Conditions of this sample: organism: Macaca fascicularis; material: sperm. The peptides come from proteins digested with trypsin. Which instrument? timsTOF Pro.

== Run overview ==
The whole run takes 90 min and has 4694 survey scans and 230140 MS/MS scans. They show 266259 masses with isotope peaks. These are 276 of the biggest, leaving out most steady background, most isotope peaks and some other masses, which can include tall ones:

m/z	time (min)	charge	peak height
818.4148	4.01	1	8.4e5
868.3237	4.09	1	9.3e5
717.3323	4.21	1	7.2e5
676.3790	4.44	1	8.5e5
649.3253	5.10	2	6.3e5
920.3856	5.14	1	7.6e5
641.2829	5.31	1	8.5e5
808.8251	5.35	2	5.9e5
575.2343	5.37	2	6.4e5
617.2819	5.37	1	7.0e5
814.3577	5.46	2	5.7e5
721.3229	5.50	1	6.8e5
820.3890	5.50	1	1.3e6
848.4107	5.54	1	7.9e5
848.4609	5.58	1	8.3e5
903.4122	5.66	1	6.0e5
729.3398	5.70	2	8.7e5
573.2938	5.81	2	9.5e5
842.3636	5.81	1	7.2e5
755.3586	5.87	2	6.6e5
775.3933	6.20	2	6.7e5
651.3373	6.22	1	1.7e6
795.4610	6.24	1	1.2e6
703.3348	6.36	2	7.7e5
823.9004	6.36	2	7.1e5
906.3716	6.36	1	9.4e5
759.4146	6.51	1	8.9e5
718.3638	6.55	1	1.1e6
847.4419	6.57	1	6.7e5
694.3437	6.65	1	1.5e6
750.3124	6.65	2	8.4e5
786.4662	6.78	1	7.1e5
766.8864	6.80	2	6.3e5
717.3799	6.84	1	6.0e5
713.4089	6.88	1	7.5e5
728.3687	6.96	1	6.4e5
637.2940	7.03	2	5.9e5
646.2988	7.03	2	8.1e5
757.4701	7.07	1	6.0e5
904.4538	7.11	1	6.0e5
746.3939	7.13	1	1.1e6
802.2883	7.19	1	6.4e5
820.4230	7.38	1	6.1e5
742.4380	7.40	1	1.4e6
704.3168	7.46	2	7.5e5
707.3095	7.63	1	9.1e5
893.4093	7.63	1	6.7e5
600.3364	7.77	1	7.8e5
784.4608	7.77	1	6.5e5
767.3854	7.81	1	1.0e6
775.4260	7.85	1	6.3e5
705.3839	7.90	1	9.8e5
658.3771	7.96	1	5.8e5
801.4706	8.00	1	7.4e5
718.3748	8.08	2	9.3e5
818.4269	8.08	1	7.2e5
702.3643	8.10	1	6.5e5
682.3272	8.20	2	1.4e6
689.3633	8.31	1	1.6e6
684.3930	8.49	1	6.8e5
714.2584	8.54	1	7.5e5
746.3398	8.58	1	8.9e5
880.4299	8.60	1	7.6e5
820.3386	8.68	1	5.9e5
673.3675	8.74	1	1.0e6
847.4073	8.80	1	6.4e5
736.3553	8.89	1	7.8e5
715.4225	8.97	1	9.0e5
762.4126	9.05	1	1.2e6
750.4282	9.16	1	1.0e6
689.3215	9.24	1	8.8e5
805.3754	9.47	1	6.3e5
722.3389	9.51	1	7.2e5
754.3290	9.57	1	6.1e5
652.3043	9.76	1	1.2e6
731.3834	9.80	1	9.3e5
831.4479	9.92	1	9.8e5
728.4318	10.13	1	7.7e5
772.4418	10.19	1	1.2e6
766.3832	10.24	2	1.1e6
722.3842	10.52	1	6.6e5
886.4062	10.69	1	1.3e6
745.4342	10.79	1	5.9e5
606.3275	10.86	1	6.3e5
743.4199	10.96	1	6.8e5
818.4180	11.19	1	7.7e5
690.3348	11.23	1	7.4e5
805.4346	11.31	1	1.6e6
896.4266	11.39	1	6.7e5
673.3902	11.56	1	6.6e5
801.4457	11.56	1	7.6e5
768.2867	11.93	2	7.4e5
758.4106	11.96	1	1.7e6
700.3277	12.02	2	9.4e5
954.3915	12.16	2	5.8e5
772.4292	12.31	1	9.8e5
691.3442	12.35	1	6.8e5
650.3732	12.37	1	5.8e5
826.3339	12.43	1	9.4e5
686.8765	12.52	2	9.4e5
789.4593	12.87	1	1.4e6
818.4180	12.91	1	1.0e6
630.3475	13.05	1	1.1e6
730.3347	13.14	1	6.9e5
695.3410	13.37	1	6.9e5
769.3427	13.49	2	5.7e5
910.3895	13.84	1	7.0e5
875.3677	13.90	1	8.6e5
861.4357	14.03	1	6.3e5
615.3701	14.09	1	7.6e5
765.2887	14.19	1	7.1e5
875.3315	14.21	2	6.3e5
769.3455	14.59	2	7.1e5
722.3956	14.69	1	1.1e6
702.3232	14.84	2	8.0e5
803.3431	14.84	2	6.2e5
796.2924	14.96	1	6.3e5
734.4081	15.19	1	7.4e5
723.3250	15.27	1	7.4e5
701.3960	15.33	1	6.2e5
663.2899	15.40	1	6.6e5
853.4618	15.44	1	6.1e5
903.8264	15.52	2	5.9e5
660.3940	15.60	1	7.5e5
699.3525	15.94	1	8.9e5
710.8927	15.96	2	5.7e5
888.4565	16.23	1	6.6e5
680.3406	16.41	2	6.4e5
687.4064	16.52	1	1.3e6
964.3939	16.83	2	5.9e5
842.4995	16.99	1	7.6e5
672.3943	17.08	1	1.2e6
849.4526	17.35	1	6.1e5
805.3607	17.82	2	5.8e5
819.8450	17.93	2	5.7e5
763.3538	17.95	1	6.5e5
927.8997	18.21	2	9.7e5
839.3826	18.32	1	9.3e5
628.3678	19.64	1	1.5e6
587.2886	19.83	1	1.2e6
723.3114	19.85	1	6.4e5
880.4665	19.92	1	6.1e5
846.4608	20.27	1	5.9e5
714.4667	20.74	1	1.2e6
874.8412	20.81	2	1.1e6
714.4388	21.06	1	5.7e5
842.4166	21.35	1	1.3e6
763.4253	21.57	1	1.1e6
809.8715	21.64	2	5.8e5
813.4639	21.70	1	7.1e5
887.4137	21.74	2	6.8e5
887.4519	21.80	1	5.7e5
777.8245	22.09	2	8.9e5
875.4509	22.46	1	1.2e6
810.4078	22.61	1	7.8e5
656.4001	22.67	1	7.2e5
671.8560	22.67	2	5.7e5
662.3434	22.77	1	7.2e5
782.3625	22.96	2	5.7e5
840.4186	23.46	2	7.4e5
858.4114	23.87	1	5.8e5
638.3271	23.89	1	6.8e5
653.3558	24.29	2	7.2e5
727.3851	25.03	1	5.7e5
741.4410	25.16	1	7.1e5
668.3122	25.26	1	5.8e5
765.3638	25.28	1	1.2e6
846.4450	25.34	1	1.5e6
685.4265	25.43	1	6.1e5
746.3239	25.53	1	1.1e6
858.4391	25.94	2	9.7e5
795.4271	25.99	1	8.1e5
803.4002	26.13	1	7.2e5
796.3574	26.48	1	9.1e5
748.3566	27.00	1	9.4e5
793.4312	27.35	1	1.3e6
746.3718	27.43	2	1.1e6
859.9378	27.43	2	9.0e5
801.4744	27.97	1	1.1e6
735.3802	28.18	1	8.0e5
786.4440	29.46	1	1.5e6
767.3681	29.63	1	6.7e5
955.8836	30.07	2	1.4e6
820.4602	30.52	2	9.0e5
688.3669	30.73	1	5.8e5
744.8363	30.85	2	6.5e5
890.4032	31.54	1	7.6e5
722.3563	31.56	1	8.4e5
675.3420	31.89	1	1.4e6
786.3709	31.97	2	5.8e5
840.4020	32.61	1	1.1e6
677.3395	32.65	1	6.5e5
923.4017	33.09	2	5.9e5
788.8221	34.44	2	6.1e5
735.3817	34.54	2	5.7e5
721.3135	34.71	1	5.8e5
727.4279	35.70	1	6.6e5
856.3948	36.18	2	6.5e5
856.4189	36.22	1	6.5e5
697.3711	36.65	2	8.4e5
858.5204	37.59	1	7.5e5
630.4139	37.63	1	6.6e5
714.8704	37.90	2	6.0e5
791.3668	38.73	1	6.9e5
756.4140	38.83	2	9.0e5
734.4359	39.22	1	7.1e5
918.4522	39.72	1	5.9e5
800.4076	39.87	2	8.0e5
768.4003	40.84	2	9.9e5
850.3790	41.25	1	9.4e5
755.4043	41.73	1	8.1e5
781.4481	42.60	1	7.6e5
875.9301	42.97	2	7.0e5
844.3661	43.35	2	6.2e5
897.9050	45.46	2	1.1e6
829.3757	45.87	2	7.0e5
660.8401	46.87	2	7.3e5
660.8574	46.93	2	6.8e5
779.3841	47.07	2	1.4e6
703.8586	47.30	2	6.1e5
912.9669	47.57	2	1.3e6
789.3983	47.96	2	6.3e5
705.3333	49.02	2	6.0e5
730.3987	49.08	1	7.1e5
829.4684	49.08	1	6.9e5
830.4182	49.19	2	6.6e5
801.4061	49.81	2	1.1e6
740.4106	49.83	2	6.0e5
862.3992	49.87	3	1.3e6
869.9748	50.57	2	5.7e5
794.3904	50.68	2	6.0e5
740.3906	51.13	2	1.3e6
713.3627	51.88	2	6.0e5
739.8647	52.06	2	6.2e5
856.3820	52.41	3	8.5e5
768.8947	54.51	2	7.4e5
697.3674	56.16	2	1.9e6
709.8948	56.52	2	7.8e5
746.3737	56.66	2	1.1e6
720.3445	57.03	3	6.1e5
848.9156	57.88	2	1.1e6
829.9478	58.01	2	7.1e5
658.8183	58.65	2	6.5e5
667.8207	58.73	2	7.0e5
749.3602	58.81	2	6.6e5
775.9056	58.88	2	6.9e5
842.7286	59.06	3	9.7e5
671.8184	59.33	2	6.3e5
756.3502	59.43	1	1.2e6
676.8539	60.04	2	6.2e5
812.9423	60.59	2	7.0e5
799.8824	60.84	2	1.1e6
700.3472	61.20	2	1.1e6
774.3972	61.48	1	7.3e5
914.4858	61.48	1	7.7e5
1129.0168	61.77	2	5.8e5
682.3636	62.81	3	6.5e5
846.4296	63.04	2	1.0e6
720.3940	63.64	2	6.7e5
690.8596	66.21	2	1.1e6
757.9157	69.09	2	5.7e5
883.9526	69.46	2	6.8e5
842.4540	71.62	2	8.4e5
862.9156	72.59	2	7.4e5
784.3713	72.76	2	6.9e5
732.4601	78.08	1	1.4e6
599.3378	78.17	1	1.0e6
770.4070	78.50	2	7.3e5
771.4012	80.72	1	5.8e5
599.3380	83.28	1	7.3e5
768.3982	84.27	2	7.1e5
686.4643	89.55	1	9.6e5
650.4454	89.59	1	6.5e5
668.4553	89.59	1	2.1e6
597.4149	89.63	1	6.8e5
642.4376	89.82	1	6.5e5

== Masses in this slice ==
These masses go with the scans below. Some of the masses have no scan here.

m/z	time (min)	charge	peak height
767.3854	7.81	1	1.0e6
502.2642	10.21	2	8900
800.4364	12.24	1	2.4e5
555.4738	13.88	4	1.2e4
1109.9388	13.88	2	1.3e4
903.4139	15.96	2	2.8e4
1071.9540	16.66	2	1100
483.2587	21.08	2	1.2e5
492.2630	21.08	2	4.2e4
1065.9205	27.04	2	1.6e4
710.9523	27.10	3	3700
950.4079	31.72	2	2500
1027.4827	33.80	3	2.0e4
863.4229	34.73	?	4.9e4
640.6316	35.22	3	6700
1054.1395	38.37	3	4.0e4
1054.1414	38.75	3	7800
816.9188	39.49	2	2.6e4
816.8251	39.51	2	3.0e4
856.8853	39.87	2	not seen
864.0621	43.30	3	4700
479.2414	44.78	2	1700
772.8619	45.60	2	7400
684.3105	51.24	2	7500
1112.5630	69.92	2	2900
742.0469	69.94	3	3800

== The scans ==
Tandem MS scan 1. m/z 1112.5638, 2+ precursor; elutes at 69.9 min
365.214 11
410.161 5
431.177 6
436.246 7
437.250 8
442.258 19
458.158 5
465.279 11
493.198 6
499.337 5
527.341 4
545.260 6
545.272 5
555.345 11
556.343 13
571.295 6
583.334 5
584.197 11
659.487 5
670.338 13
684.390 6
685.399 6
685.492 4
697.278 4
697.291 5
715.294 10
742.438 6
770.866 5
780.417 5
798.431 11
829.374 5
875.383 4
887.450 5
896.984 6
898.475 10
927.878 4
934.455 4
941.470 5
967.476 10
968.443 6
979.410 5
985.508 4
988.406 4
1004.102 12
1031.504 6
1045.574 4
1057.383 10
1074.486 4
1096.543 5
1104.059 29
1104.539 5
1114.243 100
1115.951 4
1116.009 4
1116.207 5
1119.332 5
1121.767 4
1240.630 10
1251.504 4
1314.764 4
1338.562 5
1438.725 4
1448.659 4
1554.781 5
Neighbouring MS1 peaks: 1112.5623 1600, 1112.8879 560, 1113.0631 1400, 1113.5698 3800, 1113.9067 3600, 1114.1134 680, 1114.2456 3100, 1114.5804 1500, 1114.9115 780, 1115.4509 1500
Peptide call: LTQVIENWTNQNLSFAAFK, 0.99
Matched peaks:
mz,ion
1104.059,p-NH3++
442.258,b4+
670.338,y6+
798.431,b7+
555.345,b5+
365.214,y3+
967.476,b8-NH3+
1240.630,y11+
436.246,y4+
684.390,b6+
770.866,y13++
941.470,y16++
583.334,y5+
780.417,b7-H2O+
1554.781,b13+

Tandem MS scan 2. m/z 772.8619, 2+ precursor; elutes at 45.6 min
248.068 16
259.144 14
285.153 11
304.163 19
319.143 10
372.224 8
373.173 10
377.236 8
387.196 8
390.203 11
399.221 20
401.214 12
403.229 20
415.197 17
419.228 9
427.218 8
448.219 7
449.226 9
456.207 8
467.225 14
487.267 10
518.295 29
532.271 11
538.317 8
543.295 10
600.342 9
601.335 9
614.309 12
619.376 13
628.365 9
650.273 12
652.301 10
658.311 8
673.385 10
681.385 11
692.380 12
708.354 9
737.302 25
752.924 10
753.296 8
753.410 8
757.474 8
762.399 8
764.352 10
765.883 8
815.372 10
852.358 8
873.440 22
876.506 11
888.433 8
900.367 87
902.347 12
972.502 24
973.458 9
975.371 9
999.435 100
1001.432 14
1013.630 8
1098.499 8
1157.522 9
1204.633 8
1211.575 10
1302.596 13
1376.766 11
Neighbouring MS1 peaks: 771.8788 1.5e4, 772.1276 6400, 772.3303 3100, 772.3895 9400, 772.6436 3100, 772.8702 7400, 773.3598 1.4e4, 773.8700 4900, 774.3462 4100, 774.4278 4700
Peptide call: IEFGVVYSC[+57.0215]VEDK, 0.99
Matched peaks:
mz,ion
999.435,y8+
900.367,y7+
737.302,y6+
403.229,int. FGVV
304.163,int. FGV
1302.596,y11+
650.273,y5+
390.203,b3+
373.173,y3-H2O+
764.352,p-NH3++
419.228,int. GVVY
1098.499,y9+

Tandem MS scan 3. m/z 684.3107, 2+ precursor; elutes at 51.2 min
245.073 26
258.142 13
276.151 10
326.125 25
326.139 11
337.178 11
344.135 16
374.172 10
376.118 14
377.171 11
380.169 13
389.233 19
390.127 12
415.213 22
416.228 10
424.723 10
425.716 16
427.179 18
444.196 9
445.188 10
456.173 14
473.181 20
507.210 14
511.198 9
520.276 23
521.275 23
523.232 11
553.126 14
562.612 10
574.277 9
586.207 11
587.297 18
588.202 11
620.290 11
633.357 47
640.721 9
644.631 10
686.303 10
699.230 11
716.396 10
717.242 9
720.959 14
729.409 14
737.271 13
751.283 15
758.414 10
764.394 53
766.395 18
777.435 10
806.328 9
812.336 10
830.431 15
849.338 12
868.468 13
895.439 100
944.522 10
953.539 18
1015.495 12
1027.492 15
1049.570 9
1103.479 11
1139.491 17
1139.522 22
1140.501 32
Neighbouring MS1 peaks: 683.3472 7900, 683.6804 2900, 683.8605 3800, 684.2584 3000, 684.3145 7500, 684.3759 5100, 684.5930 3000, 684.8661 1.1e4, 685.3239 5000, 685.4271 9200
Peptide call: EVDEMMIMIEK, 0.99
Matched peaks:
mz,ion
895.439,y7+
764.394,y6+
633.357,y5+
520.276,y4+
1139.522,y9+
473.181,b4+
389.233,y3+
344.135,b3+
507.210,int. MMIM
258.142,y2-H2O+
326.139,b3-H2O+
586.207,b5-H2O+
276.151,y2+
374.172,int. MIE
445.188,a4+
717.242,b6-H2O+

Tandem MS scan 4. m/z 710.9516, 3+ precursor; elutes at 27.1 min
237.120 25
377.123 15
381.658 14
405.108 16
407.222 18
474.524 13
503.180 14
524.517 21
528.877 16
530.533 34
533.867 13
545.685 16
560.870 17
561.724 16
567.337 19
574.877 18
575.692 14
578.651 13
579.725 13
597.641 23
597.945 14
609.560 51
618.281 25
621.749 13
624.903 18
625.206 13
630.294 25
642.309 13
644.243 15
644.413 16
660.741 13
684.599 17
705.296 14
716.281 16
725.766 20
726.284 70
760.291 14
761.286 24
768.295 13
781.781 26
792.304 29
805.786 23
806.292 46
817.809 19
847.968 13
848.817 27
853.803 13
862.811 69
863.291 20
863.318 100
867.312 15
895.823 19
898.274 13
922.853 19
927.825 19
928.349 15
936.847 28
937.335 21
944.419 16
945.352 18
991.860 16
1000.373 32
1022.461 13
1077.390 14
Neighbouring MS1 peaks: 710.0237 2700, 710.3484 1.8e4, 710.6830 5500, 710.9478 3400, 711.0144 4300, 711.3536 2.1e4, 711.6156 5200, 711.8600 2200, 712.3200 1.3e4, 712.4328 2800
Peptide call: TYVHTC[+57.0215]C[+57.0215]NHNYC[+57.0215]NFQL, 0.90
Matched peaks:
mz,ion
863.318,b13++ 13C
862.811,b13++
1000.373,b15++
237.120,a2+
805.786,b12++
725.766,b11++
927.825,b14-NH3++
407.222,y3+
991.860,b15-NH3++
644.243,b10++
381.658,b6++
853.803,b13-H2O++

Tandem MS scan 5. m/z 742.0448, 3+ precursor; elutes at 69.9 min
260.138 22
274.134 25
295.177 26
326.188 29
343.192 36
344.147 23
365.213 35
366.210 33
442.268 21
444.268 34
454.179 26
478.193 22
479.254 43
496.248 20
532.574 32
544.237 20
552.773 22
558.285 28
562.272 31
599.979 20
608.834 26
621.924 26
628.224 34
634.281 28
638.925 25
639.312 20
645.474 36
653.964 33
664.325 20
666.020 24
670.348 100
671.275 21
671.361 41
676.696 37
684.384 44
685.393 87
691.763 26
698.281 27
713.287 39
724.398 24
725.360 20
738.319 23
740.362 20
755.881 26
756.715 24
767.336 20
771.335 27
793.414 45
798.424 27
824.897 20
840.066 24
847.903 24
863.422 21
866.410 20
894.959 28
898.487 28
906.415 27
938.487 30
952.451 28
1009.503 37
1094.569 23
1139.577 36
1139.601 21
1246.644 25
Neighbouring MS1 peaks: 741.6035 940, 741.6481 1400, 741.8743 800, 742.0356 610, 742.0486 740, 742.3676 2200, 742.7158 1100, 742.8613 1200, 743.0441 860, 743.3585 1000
Same neutral mass as scan 1, in a different charge state and at about the same time. Recurring here: that scan's b6+, b7+, y3+ and y6+.
Peptide call: LTQVIENWTNQNLSFAAFK, 0.90
Matched peaks:
mz,ion
670.348,y6+
684.384,b6+
1139.577,y10+
343.192,b3+
365.213,y3+
798.424,b7+

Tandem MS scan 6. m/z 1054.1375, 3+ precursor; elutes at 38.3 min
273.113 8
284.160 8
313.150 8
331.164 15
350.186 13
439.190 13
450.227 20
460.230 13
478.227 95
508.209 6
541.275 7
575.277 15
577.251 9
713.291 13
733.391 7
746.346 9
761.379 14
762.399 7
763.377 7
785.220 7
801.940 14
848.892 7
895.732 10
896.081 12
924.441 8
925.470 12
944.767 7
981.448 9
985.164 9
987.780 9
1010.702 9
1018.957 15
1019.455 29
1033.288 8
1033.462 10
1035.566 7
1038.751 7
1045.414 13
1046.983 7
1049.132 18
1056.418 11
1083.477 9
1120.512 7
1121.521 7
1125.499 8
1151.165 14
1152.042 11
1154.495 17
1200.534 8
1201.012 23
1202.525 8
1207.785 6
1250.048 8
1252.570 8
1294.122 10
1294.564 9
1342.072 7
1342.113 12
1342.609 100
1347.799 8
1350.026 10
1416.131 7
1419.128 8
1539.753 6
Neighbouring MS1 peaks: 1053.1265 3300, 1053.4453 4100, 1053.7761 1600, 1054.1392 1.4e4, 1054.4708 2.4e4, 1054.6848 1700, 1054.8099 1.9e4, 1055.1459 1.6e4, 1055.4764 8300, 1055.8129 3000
Peptide call: TTQFPSVYAEPGAEQTEAVGDSSS[+79.9663]KPATPK, 0.30; else TTQFPSVYAEPGAEQTEAVGDSSSKPAT[+79.9663]PK, 0.25; else TTQFPSVYAEPGAEQTEAVGDSS[+79.9663]SKPATPK, 0.15; else TTQFPSVYAEPGAEQTEAVGDS[+79.9663]SSKPATPK, 0.15
Matched peaks (top candidate):
mz,ion
478.227,b4+
1019.455,y20++ 13C
1154.495,y11+
1018.957,y20++
575.277,b5+
331.164,b3+
761.379,b7+
1342.113,y26++
1083.477,y21++
1200.534,y23++
284.160,int. PSV
924.441,b8+
1250.048,y24++
313.150,b3-H2O+

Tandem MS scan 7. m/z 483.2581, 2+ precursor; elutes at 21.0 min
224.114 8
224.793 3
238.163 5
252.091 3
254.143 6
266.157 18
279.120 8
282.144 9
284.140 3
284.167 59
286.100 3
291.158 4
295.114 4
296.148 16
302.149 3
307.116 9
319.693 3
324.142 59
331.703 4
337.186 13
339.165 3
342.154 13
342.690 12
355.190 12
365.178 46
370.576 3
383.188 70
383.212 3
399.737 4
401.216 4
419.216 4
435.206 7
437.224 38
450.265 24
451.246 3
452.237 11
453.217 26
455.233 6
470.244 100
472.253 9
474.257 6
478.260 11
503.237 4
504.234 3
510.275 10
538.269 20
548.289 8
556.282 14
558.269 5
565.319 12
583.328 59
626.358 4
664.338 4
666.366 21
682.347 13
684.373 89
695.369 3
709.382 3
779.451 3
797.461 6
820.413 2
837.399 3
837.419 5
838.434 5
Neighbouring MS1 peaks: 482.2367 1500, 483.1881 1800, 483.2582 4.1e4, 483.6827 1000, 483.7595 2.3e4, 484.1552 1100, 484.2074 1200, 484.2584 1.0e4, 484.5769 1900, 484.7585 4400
Peptide call: [-18.0106]-EGLTLWHK, 0.75
Matched peaks:
mz,ion
470.244,y3+
684.373,y5+
383.188,b4+
284.167,y2+
324.142,int. WH
583.328,y4+
365.178,b4-H2O+
437.224,int. LWH
453.217,y3-NH3+
666.366,y5-H2O+
538.269,int. TLWH
266.157,y2-H2O+
296.148,int. WH-CO
682.347,b6+
342.690,y5++
565.319,y4-H2O+
478.260,b5-H2O+
452.237,y3-H2O+
282.144,b3+
797.461,y6+
254.143,a3+
474.257,p-H2O++
664.338,b6-H2O+
401.216,int. TLW
779.451,y6-H2O+

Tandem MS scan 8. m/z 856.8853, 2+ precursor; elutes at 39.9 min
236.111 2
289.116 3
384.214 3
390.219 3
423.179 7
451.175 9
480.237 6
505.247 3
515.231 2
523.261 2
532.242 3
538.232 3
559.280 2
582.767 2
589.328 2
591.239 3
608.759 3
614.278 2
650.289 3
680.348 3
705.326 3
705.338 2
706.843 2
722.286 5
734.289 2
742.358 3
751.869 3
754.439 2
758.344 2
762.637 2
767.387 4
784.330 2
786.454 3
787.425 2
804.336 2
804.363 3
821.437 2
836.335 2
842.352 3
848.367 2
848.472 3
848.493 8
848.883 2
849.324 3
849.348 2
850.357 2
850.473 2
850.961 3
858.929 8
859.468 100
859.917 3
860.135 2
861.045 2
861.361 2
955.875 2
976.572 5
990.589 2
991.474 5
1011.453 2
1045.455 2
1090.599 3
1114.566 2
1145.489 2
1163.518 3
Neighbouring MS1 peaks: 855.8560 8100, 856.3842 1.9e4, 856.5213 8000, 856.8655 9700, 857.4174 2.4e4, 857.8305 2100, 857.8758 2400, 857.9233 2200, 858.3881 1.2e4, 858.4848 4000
Peptide call: STDFVGDSHSSIFDAK, 0.85
Matched peaks:
mz,ion
451.175,b4+
423.179,a4+
480.237,y4+
722.286,b7+
991.474,y9+
767.387,y7+
1163.518,y11+
804.363,y15-H2O++
532.242,b5-H2O+
680.348,y6+
848.367,p-NH3++
1145.489,y11-H2O+
705.338,y13++

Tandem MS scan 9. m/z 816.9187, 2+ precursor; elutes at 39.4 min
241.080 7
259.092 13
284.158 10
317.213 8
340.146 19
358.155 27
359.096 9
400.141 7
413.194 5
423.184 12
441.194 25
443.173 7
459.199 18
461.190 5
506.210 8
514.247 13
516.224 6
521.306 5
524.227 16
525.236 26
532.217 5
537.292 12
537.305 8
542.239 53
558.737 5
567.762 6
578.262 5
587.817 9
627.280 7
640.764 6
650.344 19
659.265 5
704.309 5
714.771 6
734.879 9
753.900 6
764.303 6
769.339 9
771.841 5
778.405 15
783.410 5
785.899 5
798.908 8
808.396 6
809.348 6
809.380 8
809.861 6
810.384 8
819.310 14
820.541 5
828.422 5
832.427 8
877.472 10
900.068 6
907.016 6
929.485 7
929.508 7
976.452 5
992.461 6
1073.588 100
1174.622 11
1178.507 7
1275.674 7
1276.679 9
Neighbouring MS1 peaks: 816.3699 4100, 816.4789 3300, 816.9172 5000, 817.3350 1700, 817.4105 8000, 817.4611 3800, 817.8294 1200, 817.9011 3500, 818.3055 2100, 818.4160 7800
Peptide call: EEVTTPVVQEGFAVK, 0.99
Matched peaks:
mz,ion
1073.588,y10+
542.239,b5-H2O+
358.155,b3+
441.194,b4-H2O+
340.146,b3-H2O+
650.344,y6+
459.199,b4+
778.405,y7+
259.092,b2+
1174.622,y11+
877.472,y8+
587.817,y11++
1276.679,y12+ 13C
317.213,y3+
537.305,y10++
1275.674,y12+
241.080,b2-H2O+
808.396,p-NH3++
521.306,y5+

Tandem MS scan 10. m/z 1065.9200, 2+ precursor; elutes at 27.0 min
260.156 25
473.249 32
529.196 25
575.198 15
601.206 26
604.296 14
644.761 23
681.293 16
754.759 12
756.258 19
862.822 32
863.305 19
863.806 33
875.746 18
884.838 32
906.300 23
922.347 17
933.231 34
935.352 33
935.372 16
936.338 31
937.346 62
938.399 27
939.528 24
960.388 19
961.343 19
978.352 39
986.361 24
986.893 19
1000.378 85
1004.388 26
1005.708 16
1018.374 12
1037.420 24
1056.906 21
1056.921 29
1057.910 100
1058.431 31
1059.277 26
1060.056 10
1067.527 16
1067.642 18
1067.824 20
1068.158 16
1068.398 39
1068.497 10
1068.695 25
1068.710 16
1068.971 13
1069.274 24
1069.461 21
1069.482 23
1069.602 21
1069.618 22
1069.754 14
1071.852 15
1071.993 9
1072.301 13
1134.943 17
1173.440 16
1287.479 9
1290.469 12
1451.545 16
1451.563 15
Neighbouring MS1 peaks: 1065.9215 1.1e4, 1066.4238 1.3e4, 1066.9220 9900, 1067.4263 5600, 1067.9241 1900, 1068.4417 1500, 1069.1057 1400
Peptide call: TYVHTC[+57.0215]C[+57.0215]NHNYC[+57.0215]NFQL, 0.90
Matched peaks:
mz,ion
1000.378,b15++
862.822,b13++
936.338,b14++
1056.921,p-H2O++
260.156,y2+
922.347,b7+
681.293,y5+
1173.440,b9+
1018.374,b8-H2O+
1287.479,b10+

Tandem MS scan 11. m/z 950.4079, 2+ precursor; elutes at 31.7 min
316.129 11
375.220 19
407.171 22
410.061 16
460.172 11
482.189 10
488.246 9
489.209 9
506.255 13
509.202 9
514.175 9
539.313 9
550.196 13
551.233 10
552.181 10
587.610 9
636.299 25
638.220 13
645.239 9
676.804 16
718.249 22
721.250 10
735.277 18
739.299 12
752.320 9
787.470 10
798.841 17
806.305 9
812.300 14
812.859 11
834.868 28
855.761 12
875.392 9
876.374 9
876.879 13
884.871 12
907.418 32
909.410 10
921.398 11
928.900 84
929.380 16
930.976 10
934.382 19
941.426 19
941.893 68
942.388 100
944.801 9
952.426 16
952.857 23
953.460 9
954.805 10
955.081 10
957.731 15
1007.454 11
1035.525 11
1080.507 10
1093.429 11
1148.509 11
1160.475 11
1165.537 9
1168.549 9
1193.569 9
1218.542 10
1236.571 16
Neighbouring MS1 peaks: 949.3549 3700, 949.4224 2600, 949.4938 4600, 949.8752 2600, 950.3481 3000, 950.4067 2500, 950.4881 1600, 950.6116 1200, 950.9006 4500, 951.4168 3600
Peptide call: MTAMDNASK[+43.0058]NASEMIDK, 0.40
Matched peaks:
mz,ion
942.388,p-NH3++ 13C
941.893,p-NH3++
907.418,y8+
718.249,b7-NH3+
375.220,y3+
735.277,b7+
798.841,y14++
1236.571,y11+
506.255,y4+
550.196,b5+
876.879,y16-NH3++ 13C
884.871,y16++
1160.475,b11-H2O+
1148.509,y10-NH3+
1218.542,y11-H2O+
488.246,y4-H2O+
876.374,y16-NH3++
1165.537,y10+

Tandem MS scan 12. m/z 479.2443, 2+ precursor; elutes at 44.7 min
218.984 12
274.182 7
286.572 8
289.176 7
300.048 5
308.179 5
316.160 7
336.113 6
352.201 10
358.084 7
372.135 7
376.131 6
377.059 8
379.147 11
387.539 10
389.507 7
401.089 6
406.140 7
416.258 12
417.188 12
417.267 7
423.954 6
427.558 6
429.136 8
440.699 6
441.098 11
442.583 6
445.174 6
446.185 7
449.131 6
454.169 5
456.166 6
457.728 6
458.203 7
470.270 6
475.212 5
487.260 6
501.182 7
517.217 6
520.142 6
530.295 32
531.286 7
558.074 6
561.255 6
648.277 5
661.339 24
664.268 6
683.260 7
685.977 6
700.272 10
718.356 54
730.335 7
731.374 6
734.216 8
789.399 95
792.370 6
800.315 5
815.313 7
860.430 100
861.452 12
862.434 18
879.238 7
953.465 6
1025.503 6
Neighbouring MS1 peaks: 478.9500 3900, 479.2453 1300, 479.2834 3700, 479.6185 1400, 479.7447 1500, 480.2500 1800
Peptide call: PAAGMNAAVR, 0.99
Matched peaks:
mz,ion
860.430,y9+
789.399,y8+
718.356,y7+
530.295,y5+
661.339,y6+
416.258,y4+
274.182,y2+

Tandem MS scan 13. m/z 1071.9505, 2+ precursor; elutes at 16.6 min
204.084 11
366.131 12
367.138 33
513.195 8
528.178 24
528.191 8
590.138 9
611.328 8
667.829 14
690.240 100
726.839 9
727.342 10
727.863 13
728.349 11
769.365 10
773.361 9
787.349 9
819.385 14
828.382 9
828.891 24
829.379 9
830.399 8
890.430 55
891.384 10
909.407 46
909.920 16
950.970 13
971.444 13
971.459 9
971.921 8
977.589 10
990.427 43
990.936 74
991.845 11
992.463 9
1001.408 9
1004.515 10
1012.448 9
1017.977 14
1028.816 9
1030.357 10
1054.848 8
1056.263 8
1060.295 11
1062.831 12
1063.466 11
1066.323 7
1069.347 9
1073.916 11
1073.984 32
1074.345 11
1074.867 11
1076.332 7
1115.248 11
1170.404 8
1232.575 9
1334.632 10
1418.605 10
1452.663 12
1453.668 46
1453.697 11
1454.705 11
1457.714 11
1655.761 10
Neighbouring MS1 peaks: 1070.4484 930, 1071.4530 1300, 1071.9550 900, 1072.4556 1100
Peptide call: none found

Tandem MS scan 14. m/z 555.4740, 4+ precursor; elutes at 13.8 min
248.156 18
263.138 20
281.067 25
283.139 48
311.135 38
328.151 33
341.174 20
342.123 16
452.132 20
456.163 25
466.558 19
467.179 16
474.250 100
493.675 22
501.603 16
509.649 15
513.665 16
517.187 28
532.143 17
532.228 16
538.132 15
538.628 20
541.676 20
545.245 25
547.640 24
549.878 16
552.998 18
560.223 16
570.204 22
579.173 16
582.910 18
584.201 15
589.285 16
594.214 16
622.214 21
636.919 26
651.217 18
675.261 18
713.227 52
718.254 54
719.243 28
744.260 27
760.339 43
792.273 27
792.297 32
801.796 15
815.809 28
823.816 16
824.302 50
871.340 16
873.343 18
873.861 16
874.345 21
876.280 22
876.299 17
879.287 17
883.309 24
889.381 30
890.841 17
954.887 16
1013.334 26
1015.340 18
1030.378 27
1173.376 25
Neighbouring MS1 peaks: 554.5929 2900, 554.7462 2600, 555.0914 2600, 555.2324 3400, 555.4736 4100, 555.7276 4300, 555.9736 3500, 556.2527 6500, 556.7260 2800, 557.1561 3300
Peptide call: YFYVC[+57.0215]HYC[+57.0215]HEGNDPETK, 0.90
Matched peaks:
mz,ion
474.250,y4+
283.139,a2+
760.339,y7+
311.135,b2+
889.381,y8+
815.809,b12++
636.919,y15+++
675.261,y11++
873.343,y14++
248.156,y2+
589.285,y5+
954.887,y15++
823.816,y13++
560.223,int. YVC[+57.0215]H

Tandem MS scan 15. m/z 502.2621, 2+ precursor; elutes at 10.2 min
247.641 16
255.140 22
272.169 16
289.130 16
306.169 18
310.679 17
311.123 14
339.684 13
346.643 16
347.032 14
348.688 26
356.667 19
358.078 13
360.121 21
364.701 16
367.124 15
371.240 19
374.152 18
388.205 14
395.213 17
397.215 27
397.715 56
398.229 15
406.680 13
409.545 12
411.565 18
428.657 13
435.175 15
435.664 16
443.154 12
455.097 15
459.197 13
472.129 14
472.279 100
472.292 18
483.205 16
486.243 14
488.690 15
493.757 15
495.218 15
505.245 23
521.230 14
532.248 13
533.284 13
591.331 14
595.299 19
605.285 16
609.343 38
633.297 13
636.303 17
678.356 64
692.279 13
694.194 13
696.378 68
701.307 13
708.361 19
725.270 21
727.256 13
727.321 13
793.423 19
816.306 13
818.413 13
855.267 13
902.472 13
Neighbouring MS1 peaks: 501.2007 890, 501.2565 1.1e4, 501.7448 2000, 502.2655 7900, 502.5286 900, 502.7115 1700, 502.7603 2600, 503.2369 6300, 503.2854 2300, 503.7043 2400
Peptide call: [-17.0265]-QVPSHTVPR, 0.99
Matched peaks:
mz,ion
696.378,y6+
678.356,y6-H2O+
609.343,y5+
397.215,y7++
348.688,y6++
255.140,y2-NH3+
371.240,y3+
793.423,y7+
472.292,y4+
272.169,y2+
493.757,p-NH3++
591.331,y5-H2O+
388.205,y7-H2O++
532.248,b5+
633.297,b6+
339.684,y6-H2O++

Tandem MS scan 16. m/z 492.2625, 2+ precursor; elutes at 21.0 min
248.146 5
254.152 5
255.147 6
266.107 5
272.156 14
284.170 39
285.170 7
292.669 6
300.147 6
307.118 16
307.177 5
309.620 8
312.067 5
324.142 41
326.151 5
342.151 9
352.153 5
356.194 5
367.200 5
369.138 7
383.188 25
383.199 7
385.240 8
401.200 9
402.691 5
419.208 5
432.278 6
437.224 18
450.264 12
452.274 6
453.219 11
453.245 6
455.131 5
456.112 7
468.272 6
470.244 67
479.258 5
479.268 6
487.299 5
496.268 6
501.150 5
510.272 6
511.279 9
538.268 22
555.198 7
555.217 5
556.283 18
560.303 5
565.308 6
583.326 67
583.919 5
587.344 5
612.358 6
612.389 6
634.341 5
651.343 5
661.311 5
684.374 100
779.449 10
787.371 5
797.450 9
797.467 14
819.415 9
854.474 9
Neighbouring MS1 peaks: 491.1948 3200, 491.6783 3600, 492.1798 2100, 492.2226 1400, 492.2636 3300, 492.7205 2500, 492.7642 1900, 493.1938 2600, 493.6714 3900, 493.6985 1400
Peptide call: EGLTLWHK, 0.99
Matched peaks:
mz,ion
684.374,y5+
470.244,y3+
583.326,y4+
324.142,int. WH
284.170,y2+
383.188,b4-H2O+
538.268,int. TLWH
437.224,int. LWH
797.467,y6+
272.156,a3+
453.219,y3-NH3+
779.449,y6-H2O+
401.200,b4+
854.474,y7+
819.415,b7-H2O+
385.240,int. GLTL
496.268,b5-H2O+
300.147,b3+
419.208,b7++

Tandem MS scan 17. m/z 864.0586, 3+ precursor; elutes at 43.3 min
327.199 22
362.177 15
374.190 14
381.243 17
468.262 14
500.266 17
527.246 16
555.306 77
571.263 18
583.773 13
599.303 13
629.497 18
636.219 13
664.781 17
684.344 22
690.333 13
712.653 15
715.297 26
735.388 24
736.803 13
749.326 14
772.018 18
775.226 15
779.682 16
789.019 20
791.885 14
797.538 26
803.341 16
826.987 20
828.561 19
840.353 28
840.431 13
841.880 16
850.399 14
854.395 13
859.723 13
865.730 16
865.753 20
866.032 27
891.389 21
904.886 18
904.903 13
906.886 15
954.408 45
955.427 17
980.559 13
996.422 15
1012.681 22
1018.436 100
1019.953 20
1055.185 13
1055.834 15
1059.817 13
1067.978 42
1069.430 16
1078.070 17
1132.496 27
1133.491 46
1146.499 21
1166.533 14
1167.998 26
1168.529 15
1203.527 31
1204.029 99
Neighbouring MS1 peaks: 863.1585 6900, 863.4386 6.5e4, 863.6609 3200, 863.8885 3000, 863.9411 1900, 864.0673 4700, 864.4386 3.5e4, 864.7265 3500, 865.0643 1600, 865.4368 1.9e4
Peptide call: ALAAEVEVQDGPDENGEMFMRPGK, 0.90
Matched peaks:
mz,ion
1018.436,y18++
555.306,b6+
1067.978,y19++
1203.527,y22++
840.353,y15++
1132.496,y20++
1167.998,y21++
735.388,y6+
327.199,b4+
684.344,b7+
1166.533,y10+
583.773,y10++

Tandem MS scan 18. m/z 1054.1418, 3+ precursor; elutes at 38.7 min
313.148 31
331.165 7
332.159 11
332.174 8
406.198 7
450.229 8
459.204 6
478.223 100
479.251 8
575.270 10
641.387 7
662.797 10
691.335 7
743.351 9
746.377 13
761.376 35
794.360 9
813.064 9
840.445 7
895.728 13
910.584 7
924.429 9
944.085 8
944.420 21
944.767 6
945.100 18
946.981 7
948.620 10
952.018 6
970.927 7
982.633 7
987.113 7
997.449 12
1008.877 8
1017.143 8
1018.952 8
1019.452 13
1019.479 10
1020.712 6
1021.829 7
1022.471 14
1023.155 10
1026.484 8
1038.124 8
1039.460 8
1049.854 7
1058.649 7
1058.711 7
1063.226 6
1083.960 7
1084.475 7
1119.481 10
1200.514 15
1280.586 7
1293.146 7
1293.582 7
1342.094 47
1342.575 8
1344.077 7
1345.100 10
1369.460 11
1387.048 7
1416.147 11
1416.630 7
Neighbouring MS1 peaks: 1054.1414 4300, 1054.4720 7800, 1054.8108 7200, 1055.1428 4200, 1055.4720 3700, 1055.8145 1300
Peptide call: TTQFPSVYAEPGAEQTEAVGDSSS[+79.9663]KPATPK, 0.25; else TTQFPSVYAEPGAEQTEAVGDSS[+79.9663]SKPATPK, 0.15; else TTQFPSVYAEPGAEQTEAVGDS[+79.9663]SSKPATPK, 0.15
Matched peaks (top candidate):
mz,ion
478.223,b4+
1342.094,y26++
761.376,b7+
313.148,b3-H2O+
944.420,y27+++ 13C
1200.514,y23++
1019.452,y20++ 13C
332.159,int. FPS
662.797,y13++
575.270,b5+
924.429,b8+
743.351,b7-H2O+
1018.952,y20++
450.229,a4+
944.085,y27+++
641.387,y6+
1293.582,y25++
331.165,b3+

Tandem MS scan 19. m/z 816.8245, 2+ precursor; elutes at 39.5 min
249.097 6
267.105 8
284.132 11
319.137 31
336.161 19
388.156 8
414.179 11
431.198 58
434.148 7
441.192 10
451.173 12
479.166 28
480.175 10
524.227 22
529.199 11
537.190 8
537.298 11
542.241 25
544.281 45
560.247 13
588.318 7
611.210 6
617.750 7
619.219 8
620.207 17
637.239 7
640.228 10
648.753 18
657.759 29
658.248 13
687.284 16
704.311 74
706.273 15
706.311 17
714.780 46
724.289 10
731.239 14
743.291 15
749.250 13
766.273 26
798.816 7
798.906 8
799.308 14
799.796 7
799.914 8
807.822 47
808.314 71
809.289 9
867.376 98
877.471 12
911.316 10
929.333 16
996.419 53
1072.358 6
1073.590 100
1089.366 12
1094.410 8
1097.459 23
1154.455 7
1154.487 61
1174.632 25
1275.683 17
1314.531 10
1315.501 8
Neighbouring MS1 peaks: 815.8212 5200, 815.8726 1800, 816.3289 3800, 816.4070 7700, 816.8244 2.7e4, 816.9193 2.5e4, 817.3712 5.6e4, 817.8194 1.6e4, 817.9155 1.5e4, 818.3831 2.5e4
Peptide call: FGNC[+57.0215]GTEYC[+57.0215]LFQH, 0.99
Matched peaks:
mz,ion
867.376,y6+
704.311,y5+
808.314,p-NH3++
1154.487,y9+
431.198,y3+
996.419,y7+
807.822,p-H2O++
714.780,y11++
544.281,y4+
319.137,b3+
657.759,y10++
479.166,b4+
766.273,b7+
1097.459,y8+
648.753,y10-H2O++
620.207,b6-NH3+
929.333,b8+
687.284,y5-NH3+
706.273,y11-NH3++
743.291,y12++
749.250,b7-NH3+
451.173,a4+
1089.366,b9+
414.179,y3-NH3+
284.132,y2+
1314.531,y10+
911.316,b8-H2O+
619.219,b6-H2O+
267.105,y2-NH3+
637.239,b6+

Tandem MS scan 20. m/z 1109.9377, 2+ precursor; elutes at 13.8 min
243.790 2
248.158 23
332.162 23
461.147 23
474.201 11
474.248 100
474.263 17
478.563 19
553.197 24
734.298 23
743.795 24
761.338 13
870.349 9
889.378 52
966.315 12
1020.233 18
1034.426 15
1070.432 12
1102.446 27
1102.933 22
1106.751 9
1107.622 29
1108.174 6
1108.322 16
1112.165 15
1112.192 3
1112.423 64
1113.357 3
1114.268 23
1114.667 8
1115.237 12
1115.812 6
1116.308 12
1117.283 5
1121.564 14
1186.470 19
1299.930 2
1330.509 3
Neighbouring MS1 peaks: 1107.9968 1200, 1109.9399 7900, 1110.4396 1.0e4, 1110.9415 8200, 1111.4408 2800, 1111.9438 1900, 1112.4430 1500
Peptide call: YFYVC[+57.0215]HYC[+57.0215]HEGNDPETK, 0.90
Matched peaks:
mz,ion
889.378,y8+
743.795,y12++
248.158,y2+
1186.470,y10+
474.263,y4+
474.201,b3+
870.349,b6+
1330.509,b9+

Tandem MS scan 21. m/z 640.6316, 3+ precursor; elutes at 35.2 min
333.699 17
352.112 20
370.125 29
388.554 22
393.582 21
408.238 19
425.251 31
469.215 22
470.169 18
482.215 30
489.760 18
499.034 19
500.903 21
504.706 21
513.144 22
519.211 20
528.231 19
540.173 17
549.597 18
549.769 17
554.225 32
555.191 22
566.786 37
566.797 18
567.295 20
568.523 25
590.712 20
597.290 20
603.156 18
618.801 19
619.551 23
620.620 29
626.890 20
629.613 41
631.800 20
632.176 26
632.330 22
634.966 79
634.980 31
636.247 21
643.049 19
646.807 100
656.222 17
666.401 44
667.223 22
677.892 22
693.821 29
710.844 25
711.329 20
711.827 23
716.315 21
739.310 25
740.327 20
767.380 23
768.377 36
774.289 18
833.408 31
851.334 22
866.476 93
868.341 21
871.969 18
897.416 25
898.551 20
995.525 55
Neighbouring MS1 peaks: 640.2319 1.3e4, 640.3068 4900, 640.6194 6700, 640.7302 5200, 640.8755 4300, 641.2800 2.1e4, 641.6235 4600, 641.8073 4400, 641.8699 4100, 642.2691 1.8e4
Peptide call: QEELQC[+57.0215]HEAELQHLR, 0.99
Matched peaks:
mz,ion
646.807,y10++
866.476,y7+
634.966,p-NH3+++
995.525,y8+
666.401,y5+
554.225,b9-H2O++
482.215,b4-H2O+
370.125,b3-NH3+
739.310,b12-H2O++
710.844,y11++
767.380,y12++
519.211,b8-NH3++
567.295,y9++ 13C
408.238,y3-NH3+
489.760,y8-NH3++
566.797,y9++

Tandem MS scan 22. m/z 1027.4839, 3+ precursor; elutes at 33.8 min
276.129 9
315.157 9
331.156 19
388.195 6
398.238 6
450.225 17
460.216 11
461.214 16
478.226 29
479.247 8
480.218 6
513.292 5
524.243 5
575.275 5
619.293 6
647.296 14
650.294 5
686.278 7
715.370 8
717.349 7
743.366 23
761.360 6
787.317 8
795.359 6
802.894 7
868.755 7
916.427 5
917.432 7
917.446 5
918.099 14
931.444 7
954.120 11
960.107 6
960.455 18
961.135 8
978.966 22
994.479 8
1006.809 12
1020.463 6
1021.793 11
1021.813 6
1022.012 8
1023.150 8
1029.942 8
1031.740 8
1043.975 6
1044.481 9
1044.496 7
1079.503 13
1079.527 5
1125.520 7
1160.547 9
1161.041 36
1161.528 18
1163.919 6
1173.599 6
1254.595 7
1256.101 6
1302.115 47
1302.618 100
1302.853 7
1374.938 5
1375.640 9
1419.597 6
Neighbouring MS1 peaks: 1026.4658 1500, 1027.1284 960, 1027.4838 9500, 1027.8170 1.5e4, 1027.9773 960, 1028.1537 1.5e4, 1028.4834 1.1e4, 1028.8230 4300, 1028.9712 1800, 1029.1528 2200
Peptide call: TTQFPSVYAEPGAEQTEAVGDSSSKPATPK, 0.60
Matched peaks:
mz,ion
1302.618,y26++ 13C
1302.115,y26++
478.226,b4+
743.366,b7-H2O+
978.966,y20++
331.156,b3+
647.296,int. PSVYAE
460.216,b4-H2O+
1375.640,y27++
1160.547,y23++
917.432,y27+++
1173.599,y12+
398.238,y4-H2O+
761.360,b7+
1021.813,p-NH3+++
513.292,y5+
575.275,b5+

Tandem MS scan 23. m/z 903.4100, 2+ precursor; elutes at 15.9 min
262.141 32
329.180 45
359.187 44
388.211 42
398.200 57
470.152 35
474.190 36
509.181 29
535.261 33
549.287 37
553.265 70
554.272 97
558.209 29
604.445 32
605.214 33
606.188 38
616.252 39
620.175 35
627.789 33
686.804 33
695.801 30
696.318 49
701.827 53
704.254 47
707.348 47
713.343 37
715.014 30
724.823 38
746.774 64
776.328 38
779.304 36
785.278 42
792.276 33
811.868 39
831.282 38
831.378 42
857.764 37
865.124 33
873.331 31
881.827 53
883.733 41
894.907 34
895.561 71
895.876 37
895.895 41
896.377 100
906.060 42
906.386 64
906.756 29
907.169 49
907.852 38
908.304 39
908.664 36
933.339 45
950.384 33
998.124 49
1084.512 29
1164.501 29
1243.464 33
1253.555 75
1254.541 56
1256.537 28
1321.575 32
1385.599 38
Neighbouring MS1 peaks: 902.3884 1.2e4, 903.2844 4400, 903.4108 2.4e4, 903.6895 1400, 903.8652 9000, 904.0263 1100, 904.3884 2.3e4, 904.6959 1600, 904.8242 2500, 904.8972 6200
Peptide call: SGTLGHPGSLDDTTYER, 0.90
Matched peaks:
mz,ion
1253.555,y11+
553.265,b6+
398.200,b5-H2O+
707.348,b8+
359.187,b4+
831.378,y15++
894.907,p-NH3++
535.261,b6-H2O+
686.804,y12-H2O++
1321.575,b14-H2O+
695.801,y12++

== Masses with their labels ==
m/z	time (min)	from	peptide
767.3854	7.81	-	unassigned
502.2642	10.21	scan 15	[-17.0265]-QVPSHTVPR
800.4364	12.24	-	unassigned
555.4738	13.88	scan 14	YFYVC[+57.0215]HYC[+57.0215]HEGNDPETK
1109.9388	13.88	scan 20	YFYVC[+57.0215]HYC[+57.0215]HEGNDPETK
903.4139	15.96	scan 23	SGTLGHPGSLDDTTYER
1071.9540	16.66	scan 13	unassigned
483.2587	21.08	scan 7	[-18.0106]-EGLTLWHK (uncertain)
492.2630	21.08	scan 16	EGLTLWHK
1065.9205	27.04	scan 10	TYVHTC[+57.0215]C[+57.0215]NHNYC[+57.0215]NFQL
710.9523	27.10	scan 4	TYVHTC[+57.0215]C[+57.0215]NHNYC[+57.0215]NFQL
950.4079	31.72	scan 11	MTAMDNASK[+43.0058]NASEMIDK (only a guess)
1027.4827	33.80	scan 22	TTQFPSVYAEPGAEQTEAVGDSSSKPATPK (uncertain)
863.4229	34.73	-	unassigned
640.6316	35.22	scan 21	QEELQC[+57.0215]HEAELQHLR
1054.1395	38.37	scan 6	TTQFPSVYAEPGAEQTEAVGDSSS[+79.9663]KPATPK (site uncertain)
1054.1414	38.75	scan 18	TTQFPSVYAEPGAEQTEAVGDSSS[+79.9663]KPATPK (only a guess)
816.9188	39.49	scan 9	EEVTTPVVQEGFAVK
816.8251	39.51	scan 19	FGNC[+57.0215]GTEYC[+57.0215]LFQH
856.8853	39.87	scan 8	STDFVGDSHSSIFDAK
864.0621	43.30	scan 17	ALAAEVEVQDGPDENGEMFMRPGK
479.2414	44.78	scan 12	PAAGMNAAVR
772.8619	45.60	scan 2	IEFGVVYSC[+57.0215]VEDK
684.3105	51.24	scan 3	EVDEMMIMIEK
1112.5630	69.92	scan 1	LTQVIENWTNQNLSFAAFK
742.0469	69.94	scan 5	LTQVIENWTNQNLSFAAFK